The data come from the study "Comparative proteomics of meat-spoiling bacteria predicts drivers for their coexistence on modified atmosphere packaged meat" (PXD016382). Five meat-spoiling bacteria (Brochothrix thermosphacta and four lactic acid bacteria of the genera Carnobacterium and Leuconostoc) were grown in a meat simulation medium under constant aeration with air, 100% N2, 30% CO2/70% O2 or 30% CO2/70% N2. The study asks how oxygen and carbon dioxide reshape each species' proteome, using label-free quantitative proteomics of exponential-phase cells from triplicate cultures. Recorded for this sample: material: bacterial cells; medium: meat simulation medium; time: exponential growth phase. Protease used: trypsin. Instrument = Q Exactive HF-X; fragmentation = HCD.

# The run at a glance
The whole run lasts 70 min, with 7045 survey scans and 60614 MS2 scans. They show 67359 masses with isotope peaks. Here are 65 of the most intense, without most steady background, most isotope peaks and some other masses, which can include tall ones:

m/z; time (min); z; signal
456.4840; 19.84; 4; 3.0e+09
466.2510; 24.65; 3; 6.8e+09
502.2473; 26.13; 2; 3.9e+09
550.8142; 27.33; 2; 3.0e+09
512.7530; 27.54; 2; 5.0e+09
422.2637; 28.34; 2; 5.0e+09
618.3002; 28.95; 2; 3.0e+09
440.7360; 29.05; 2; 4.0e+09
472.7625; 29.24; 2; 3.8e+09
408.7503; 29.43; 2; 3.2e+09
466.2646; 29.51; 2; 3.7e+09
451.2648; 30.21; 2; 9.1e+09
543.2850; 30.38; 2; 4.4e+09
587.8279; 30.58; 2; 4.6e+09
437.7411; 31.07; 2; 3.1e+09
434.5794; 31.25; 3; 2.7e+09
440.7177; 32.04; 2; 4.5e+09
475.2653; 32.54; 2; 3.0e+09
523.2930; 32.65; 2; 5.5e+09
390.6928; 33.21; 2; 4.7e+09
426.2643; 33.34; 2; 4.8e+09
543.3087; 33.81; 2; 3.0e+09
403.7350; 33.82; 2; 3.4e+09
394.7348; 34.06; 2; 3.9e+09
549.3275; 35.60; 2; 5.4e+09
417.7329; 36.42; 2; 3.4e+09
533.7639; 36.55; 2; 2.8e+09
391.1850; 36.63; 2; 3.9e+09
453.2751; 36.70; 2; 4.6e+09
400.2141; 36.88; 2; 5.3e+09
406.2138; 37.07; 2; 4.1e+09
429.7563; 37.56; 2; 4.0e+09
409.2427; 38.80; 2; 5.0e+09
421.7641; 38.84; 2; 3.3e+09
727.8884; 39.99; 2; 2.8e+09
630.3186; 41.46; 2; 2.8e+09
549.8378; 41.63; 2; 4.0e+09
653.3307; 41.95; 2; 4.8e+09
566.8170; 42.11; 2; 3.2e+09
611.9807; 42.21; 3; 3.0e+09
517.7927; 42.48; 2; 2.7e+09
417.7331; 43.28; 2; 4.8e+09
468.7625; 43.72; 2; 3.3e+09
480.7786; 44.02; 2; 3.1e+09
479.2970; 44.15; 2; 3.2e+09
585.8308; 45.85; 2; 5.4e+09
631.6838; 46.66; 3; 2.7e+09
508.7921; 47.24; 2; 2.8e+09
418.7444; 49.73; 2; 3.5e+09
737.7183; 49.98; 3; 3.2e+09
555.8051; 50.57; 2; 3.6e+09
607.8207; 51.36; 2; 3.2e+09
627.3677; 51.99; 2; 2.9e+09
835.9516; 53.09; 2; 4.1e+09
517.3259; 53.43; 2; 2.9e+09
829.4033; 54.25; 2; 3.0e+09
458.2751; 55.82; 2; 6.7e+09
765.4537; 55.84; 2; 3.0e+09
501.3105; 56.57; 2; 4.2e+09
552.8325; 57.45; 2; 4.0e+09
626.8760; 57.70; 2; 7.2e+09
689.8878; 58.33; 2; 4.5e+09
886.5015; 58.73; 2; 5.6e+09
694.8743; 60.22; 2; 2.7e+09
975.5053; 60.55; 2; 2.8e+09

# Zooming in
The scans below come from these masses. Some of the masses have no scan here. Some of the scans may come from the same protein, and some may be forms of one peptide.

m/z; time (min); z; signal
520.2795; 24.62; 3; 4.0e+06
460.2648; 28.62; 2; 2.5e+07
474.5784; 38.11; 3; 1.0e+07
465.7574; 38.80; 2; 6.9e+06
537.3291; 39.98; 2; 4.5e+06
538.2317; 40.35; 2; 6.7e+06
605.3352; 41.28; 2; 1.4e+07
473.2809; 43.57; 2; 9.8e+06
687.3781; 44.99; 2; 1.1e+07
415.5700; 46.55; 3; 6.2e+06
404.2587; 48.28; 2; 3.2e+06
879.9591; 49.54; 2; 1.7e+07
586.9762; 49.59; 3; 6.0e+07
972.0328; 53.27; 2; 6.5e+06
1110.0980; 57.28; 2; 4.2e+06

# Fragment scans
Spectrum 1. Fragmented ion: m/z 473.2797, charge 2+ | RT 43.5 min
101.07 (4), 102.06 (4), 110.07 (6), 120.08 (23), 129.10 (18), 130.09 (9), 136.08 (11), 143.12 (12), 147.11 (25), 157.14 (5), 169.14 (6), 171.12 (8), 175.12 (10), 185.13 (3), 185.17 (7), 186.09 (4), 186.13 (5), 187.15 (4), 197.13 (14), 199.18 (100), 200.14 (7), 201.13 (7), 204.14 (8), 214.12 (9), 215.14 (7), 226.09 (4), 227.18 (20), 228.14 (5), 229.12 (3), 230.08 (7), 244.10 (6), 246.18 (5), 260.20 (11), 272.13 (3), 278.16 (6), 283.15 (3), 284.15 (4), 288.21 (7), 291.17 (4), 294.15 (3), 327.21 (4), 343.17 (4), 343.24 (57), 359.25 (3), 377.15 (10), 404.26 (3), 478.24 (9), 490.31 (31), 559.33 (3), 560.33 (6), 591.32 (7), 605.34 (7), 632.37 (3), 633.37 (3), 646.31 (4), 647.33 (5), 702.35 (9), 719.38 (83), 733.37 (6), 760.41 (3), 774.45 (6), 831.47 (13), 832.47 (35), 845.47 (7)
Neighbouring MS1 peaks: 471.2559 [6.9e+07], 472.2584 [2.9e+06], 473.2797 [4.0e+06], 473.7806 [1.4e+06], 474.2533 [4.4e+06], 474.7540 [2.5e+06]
Annotated peaks:
147.11 y_1
246.18 y_2
343.24 y_3
490.31 y_4
605.34 y_5
719.38 y_6
832.47 y_7
227.18 b_2
129.10 y_1-H2O
130.09 y_1-NH3
702.35 y_6-NH3
199.18 a_2
169.14 int. PV-CO
197.13 int. PV
200.14 int. IN-CO
228.14 int. IN
230.08 int. ND
377.15 int. NDF
120.08 Imm-F
Proposed peptide: IINDFPVK [99%]
Protein: DNA repair exonuclease family protein YhaO (C122C_0296, A0ABM9V1I1)

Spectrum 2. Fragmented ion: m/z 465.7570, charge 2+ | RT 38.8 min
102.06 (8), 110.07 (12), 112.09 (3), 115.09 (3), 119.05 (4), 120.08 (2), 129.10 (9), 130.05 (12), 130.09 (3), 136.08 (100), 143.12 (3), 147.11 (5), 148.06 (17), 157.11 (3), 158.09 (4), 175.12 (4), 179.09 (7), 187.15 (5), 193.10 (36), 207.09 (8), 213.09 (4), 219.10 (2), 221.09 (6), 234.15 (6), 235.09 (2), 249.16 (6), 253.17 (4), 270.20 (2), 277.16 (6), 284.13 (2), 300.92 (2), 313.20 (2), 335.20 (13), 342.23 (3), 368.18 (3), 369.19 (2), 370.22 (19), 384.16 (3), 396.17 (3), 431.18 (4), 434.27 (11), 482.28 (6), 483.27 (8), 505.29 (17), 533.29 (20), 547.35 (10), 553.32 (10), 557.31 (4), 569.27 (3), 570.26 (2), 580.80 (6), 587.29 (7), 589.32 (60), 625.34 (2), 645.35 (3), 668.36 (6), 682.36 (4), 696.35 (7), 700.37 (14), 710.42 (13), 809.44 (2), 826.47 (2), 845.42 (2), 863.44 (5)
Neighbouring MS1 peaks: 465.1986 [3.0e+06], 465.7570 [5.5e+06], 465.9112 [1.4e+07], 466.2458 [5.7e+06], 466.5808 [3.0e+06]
Annotated peaks:
147.11 y_1
234.15 y_2
335.20 y_3
434.27 y_4
547.35 y_5
710.42 y_6
221.09 b_2
384.16 b_3
129.10 y_1-H2O
130.09 y_1-NH3
193.10 a_2
136.08 Imm-Y
Proposed peptide: GYYLVTSK [99%]
Protein: DNA repair exonuclease family protein YhaO (C122C_0296, A0ABM9V1I1)

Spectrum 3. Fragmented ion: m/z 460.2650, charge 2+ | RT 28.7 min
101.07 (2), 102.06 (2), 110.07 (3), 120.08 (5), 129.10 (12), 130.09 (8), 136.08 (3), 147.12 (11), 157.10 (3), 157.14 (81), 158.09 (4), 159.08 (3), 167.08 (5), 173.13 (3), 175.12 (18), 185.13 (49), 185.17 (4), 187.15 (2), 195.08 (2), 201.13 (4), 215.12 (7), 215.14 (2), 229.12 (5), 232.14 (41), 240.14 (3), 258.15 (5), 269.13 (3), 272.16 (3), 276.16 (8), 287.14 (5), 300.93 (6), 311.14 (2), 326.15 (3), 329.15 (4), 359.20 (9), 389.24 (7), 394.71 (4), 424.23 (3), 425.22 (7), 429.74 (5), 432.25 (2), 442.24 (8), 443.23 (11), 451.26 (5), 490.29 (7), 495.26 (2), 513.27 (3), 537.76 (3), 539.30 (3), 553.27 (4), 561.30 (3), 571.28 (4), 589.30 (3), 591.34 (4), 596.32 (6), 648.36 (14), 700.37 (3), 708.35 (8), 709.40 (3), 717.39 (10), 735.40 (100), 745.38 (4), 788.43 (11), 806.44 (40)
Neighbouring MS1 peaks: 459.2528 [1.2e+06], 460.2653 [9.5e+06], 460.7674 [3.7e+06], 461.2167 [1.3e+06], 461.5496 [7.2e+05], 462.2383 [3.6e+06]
Annotated peaks:
147.12 y_1
276.16 y_2
389.24 y_3
490.29 y_4
591.34 y_5
648.36 y_6
735.40 y_7
806.44 y_8
185.13 b_2
272.16 b_3
129.10 y_1-H2O
130.09 y_1-NH3
258.15 y_2-H2O
717.39 y_7-H2O
359.20 y_7-H2O++
788.43 y_8-H2O
394.71 y_8-H2O++
513.27 b_6-H2O
157.14 a_2
451.26 precursor-H2O++
159.08 int. AS
187.15 int. TL-CO
215.14 int. TL
102.06 Imm-E
Proposed peptide: LASGTTLEK [99%]
Protein: DNA repair exonuclease family protein YhaO (C122C_0296, A0ABM9V1I1)

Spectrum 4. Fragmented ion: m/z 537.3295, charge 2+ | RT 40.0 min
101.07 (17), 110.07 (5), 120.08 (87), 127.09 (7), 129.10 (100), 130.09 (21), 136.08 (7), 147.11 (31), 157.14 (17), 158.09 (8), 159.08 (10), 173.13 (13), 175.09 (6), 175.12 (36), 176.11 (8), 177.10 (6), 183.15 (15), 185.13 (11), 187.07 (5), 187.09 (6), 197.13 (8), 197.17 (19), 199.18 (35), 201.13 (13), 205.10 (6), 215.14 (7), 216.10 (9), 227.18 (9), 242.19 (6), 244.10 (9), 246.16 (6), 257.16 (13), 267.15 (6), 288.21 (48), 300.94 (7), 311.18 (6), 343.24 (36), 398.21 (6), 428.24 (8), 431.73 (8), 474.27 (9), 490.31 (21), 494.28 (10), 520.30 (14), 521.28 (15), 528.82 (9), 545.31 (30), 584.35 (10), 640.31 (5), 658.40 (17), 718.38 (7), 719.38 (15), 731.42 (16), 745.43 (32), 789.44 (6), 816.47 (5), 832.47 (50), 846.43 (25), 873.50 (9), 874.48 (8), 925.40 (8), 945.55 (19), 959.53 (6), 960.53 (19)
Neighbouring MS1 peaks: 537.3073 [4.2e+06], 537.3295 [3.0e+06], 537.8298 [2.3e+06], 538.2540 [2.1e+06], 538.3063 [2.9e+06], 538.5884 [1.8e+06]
Against scan 1, this peptide measures about 128.10 Da heavier. The peaks in common include that scan's y_1, y_3, y_4, y_6 and y_7.
Annotated peaks:
147.11 y_1
343.24 y_3
490.31 y_4
719.38 y_6
832.47 y_7
945.55 y_8
242.19 b_2
584.35 b_5
731.42 b_6
129.10 y_1-H2O
130.09 y_1-NH3
528.82 precursor-NH3++
120.08 Imm-F
Proposed peptide: KIINDFPVK [99%]
Protein: DNA repair exonuclease family protein YhaO (C122C_0296, A0ABM9V1I1)
Apparently also in the isolation window: ISQSIAADIR (2+), giving y_1 175.12, b_2 201.13, y_2 288.21, y_5 545.31, y_6 658.40, y_7 745.43, y_8 873.50, y_9 960.53

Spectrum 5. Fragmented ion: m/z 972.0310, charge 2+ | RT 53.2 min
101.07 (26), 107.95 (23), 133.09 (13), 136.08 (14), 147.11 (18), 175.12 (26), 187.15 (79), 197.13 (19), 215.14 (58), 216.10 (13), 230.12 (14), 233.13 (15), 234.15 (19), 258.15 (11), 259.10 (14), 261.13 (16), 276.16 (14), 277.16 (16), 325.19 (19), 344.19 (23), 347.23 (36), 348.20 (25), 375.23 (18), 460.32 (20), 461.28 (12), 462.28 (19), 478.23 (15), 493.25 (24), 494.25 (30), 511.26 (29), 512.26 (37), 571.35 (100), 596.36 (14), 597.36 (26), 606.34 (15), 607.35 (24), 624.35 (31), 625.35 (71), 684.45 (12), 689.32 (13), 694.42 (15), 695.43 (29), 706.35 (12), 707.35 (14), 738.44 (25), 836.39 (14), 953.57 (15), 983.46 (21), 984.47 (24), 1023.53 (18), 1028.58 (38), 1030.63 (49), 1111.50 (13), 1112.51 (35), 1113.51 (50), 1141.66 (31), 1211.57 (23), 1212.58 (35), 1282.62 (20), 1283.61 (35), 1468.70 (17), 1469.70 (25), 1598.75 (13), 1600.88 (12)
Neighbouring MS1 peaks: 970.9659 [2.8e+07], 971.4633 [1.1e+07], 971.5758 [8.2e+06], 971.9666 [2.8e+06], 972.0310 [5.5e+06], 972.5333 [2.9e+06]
Annotated peaks:
147.11 y_1
276.16 y_2
375.23 y_3
571.35 y_5
1028.58 y_9
1141.66 y_10
215.14 b_2
689.32 b_7
258.15 y_2-H2O
197.13 b_2-H2O
325.19 b_3-H2O
187.15 a_2
344.19 int. ETL
101.07 Imm-Q
Proposed peptide: LTQSGSDIINETLPVVEK [90%]
Protein: HTH-type transcriptional regulator SarZ (C122C_0637, A0A9Q3SWE0)

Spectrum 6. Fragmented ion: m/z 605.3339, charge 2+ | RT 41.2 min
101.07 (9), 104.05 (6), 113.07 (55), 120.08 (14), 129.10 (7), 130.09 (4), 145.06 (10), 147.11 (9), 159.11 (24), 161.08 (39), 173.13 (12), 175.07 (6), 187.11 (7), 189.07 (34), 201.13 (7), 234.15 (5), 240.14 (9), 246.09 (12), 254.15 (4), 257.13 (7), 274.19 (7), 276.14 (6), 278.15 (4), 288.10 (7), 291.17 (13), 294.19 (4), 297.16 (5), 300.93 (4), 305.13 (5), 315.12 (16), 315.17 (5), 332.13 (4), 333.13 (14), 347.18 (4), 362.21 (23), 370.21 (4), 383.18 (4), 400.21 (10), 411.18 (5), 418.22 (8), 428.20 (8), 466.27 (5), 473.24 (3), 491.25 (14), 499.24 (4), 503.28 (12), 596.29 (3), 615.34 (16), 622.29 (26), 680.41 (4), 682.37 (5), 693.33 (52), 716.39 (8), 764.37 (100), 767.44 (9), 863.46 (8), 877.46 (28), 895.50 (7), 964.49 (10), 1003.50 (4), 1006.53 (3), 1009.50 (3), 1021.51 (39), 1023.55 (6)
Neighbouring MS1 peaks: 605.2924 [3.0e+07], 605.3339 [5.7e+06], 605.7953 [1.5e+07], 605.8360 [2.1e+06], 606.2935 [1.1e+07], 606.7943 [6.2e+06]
Annotated peaks:
147.11 y_1
294.19 y_2
466.27 y_4
680.41 y_6
767.44 y_7
895.50 y_8
1023.55 y_9
187.11 b_2
315.17 b_3
129.10 y_1-H2O
130.09 y_1-NH3
1006.53 y_9-NH3
503.28 y_9-H2O++
297.16 b_3-H2O
159.11 a_2
101.07 Imm-Q
120.08 Imm-F
Proposed peptide: SVQQSTLTAFK [90%]
Protein: DNA repair exonuclease family protein YhaO (C122C_0296, A0ABM9V1I1)
Apparently also in the isolation window: GMGSIAAMEAGSK (2+), giving b_2 189.07, y_2 234.15, b_3 246.09, y_3 291.17, b_4 333.13, y_4 362.21, y_5 491.25, y_6 622.29, y_7 693.33, y_8 764.37, y_9 877.46, y_10 964.49, y_11 1021.51

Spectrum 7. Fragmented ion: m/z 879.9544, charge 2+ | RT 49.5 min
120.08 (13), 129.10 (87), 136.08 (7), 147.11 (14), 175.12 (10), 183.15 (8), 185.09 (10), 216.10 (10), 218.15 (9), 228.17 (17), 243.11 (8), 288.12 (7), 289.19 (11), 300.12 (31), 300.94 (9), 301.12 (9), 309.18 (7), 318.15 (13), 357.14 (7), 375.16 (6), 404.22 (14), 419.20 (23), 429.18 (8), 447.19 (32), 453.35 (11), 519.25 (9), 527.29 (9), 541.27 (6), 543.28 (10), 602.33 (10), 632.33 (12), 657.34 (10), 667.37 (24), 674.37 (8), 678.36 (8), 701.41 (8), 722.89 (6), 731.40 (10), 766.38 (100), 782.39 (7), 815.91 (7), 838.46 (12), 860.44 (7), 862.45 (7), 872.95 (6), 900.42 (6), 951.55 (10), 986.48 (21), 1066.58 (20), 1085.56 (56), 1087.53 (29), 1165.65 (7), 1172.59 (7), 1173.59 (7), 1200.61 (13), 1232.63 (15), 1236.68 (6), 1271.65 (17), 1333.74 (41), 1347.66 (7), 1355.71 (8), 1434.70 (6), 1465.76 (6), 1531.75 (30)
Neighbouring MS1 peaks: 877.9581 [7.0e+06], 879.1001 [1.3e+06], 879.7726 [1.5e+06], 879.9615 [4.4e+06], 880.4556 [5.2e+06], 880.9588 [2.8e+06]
Annotated peaks:
175.12 y_1
782.39 y_6
986.48 y_8
1087.53 y_9
1200.61 y_10
1271.65 y_11
288.12 b_3
375.16 b_4
357.14 b_4-H2O
541.27 b_6-H2O
120.08 Imm-F
136.08 Imm-Y
Proposed peptide: TGESIALTGFSYQTQR [90%]
Protein: a variant or close relative of DNA repair exonuclease family protein YhaO (C122C_0296, A0ABM9V1I1)

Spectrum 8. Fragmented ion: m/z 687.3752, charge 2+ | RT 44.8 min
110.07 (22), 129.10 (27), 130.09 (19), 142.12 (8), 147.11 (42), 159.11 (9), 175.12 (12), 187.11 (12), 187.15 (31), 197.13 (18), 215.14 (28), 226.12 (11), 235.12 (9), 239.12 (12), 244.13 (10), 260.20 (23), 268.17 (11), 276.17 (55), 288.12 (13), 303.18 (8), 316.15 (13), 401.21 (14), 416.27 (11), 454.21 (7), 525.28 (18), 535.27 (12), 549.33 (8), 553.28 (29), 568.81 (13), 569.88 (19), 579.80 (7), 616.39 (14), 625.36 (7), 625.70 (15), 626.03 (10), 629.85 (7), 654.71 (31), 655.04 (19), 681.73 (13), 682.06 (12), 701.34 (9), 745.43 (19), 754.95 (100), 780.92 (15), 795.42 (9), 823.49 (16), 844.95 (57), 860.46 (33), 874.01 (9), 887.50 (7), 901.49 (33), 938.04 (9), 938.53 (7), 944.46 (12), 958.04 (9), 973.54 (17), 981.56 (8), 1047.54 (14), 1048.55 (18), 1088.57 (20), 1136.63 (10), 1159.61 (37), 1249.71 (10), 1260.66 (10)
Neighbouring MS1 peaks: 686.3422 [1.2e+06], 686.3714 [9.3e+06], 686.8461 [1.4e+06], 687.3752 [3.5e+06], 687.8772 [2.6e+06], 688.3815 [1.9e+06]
Annotated peaks:
175.12 y_1
303.18 y_2
416.27 y_3
616.39 y_5
745.43 y_6
860.46 y_7
973.54 y_8
1088.57 y_9
1159.61 y_10
1260.66 y_11
215.14 b_2
401.21 b_4
197.13 b_2-H2O
268.17 b_3-H2O
187.15 a_2
288.12 int. TAD
Proposed peptide: ITADLDETVIQR [99%]
Protein: DNA repair exonuclease family protein YhaO (C122C_0296, A0ABM9V1I1)

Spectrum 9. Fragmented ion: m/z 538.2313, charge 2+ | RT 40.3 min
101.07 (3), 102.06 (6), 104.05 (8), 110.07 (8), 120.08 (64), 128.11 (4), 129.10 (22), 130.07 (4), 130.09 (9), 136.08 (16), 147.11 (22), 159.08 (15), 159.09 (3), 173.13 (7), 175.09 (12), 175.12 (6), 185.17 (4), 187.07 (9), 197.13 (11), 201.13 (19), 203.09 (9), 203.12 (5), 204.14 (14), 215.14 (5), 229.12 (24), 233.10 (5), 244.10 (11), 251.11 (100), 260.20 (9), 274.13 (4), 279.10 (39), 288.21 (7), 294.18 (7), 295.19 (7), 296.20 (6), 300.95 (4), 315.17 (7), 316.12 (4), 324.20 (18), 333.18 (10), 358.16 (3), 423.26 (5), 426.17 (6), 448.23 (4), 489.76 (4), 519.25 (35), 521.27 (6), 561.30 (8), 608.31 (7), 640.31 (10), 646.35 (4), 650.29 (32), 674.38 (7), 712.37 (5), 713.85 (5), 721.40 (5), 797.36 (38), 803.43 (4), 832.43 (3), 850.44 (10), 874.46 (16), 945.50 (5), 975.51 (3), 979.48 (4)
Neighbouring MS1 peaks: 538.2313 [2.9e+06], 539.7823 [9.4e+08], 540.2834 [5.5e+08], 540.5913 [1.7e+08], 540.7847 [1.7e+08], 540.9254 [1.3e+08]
Annotated peaks:
147.11 y_1
204.14 y_2
333.18 y_3
519.25 y_5
650.29 y_6
797.36 y_7
279.10 b_2
426.17 b_3
129.10 y_1-H2O
130.09 y_1-NH3
315.17 y_3-H2O
251.11 a_2
159.08 int. GE-CO
187.07 int. GE
316.12 int. GEE
102.06 Imm-E
104.05 Imm-M
120.08 Imm-F
136.08 Imm-Y
Proposed peptide: DYFMGEEGK [99%]
Protein: DNA repair exonuclease family protein YhaO (C122C_0296, A0ABM9V1I1)

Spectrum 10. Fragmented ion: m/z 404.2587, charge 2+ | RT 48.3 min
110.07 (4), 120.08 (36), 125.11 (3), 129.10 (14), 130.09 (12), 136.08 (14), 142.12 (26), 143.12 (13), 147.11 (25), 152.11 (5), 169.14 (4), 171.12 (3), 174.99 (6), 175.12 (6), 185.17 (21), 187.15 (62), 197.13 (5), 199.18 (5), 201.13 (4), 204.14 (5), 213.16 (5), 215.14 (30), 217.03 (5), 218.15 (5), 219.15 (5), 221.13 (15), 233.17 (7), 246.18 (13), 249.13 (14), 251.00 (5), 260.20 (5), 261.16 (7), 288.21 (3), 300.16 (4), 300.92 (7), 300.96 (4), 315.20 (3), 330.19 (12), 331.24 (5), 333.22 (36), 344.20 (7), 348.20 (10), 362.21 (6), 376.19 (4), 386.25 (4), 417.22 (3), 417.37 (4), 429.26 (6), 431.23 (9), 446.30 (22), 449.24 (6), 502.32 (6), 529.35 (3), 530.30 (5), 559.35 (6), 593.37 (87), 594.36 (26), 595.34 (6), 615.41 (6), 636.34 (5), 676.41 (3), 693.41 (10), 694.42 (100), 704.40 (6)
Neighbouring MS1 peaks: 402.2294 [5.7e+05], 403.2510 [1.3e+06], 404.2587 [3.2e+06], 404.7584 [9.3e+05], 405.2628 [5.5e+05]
Annotated peaks:
147.11 y_1
246.18 y_2
333.22 y_3
446.30 y_4
593.37 y_5
694.42 y_6
215.14 b_2
362.21 b_3
129.10 y_1-H2O
130.09 y_1-NH3
315.20 y_3-H2O
676.41 y_6-H2O
197.13 b_2-H2O
344.20 b_3-H2O
187.15 a_2
201.13 int. LS
221.13 int. TF-CO
233.17 int. FL-CO
249.13 int. TF
261.16 int. FL
330.19 int. FLS-H2O
348.20 int. FLS
449.24 int. TFLS
120.08 Imm-F
Proposed peptide: ITFLSVK [99%]
Protein: DNA repair exonuclease family protein YhaO (C122C_0296, A0ABM9V1I1)

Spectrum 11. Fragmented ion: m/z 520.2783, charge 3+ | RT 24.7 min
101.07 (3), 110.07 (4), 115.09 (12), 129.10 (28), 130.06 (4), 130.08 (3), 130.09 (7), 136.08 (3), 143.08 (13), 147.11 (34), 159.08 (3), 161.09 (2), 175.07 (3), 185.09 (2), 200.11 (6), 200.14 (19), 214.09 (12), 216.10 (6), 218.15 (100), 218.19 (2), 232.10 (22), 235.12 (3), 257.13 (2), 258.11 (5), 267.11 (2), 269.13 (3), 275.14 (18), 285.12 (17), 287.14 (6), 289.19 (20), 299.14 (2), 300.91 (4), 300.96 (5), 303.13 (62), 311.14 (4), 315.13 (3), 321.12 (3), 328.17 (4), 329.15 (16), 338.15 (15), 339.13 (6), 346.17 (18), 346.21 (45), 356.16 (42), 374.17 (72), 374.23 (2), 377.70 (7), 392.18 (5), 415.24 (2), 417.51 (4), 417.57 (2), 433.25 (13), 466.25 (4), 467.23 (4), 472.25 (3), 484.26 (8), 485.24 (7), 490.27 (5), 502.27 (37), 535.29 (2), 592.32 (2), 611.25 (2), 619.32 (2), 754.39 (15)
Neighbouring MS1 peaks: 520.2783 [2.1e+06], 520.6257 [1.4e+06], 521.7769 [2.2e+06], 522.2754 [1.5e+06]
Annotated peaks: -
Proposed peptide: no confident match

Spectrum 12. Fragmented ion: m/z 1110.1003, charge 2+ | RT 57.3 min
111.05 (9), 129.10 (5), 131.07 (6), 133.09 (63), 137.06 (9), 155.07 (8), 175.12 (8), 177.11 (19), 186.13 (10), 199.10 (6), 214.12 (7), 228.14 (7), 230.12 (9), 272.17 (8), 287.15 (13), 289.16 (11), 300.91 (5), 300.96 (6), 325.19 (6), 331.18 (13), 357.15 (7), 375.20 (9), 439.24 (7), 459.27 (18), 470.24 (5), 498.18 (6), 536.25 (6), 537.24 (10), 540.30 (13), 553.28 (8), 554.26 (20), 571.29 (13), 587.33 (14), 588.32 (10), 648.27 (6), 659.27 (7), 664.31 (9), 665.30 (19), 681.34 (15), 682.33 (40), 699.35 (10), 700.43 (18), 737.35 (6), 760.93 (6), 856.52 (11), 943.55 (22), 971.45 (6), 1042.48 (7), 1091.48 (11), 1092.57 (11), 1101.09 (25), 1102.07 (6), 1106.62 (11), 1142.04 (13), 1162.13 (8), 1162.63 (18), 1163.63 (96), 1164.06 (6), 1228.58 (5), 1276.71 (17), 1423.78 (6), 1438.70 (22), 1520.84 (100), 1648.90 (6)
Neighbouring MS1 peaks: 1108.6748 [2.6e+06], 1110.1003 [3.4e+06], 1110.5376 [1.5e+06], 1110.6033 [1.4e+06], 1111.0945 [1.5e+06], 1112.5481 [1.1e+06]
Annotated peaks:
175.12 y_1
289.16 y_2
459.27 y_4
587.33 y_5
700.43 y_6
856.52 y_8
943.55 y_9
1106.62 y_10
1163.63 y_11
1276.71 y_12
1423.78 y_13
1520.84 y_14
760.93 y_14++
1648.90 y_15
230.12 b_2
571.29 b_5
699.35 b_6
325.19 b_3-H2O
439.24 b_4-H2O
553.28 b_5-H2O
554.26 b_5-NH3
681.34 b_6-H2O
682.33 b_6-NH3
1101.09 precursor-H2O++
228.14 int. LN
357.15 int. NNQ
470.24 int. LNNQ
Proposed peptide: QTLNNQPFIGYSGVLQGLNR [99%]
Protein: DNA repair exonuclease family protein YhaO (C122C_0296, A0ABM9V1I1)

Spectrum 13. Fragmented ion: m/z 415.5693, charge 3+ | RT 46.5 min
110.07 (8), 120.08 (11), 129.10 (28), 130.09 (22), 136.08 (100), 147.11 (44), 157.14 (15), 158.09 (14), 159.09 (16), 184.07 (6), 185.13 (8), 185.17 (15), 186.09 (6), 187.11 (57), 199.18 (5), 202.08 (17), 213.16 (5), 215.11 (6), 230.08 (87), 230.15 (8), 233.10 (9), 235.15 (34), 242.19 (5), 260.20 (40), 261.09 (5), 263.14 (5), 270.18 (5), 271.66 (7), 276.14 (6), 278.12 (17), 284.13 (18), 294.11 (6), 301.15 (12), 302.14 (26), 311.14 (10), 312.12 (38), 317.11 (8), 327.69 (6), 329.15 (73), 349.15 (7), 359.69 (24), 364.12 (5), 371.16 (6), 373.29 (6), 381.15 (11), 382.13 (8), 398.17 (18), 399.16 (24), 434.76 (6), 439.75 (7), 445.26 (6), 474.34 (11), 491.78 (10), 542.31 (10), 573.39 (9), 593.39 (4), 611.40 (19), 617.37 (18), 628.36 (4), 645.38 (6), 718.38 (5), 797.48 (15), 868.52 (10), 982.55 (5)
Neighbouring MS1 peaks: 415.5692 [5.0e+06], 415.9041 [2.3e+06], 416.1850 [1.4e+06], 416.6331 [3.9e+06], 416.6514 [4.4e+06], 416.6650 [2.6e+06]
Annotated peaks:
147.11 y_1
260.20 y_2
373.29 y_3
474.34 y_4
611.40 y_5
797.48 y_6
868.52 y_7
434.76 y_7++
982.55 y_8
491.78 y_8++
263.14 b_2
129.10 y_1-H2O
130.09 y_1-NH3
242.19 y_2-H2O
235.15 a_2
349.15 int. YNA
110.07 Imm-H
136.08 Imm-Y
159.09 Imm-W
Proposed peptide: VYNAWHTLIK [99%]
Protein: HTH-type transcriptional regulator SarZ (C122C_0637, A0A9Q3SWE0)

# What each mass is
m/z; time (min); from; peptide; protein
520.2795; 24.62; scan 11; unknown; -
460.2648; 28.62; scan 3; LASGTTLEK; DNA repair exonuclease family protein YhaO (A0ABM9V1I1)
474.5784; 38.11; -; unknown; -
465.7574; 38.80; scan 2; GYYLVTSK; DNA repair exonuclease family protein YhaO (A0ABM9V1I1)
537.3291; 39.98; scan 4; KIINDFPVK; DNA repair exonuclease family protein YhaO (A0ABM9V1I1)
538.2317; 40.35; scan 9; DYFMGEEGK; DNA repair exonuclease family protein YhaO (A0ABM9V1I1)
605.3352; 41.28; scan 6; SVQQSTLTAFK; DNA repair exonuclease family protein YhaO (A0ABM9V1I1)
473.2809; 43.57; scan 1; IINDFPVK; DNA repair exonuclease family protein YhaO (A0ABM9V1I1)
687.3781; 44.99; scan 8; ITADLDETVIQR; DNA repair exonuclease family protein YhaO (A0ABM9V1I1)
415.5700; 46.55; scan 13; VYNAWHTLIK; HTH-type transcriptional regulator SarZ (A0A9Q3SWE0)
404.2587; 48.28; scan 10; ITFLSVK; DNA repair exonuclease family protein YhaO (A0ABM9V1I1)
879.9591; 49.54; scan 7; TGESIALTGFSYQTQR; a variant or close relative of DNA repair exonuclease family protein YhaO (A0ABM9V1I1)
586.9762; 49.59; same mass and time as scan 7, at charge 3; TGESIALTGFSYQTQR; a variant or close relative of DNA repair exonuclease family protein YhaO (A0ABM9V1I1)
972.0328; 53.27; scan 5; LTQSGSDIINETLPVVEK; HTH-type transcriptional regulator SarZ (A0A9Q3SWE0)
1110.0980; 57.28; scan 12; QTLNNQPFIGYSGVLQGLNR; DNA repair exonuclease family protein YhaO (A0ABM9V1I1)

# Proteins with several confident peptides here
- Scans 1, 2, 3, 4, 6, 7, 8, 9, 10 and 12: 10 peptides of DNA repair exonuclease family protein YhaO (C122C_0296, A0ABM9V1I1) or of its close relatives.
- Scans 5 and 13: 2 peptides of HTH-type transcriptional regulator SarZ (C122C_0637, A0A9Q3SWE0). These scans cover residues 24-33 and 107-124 of its 153 residues.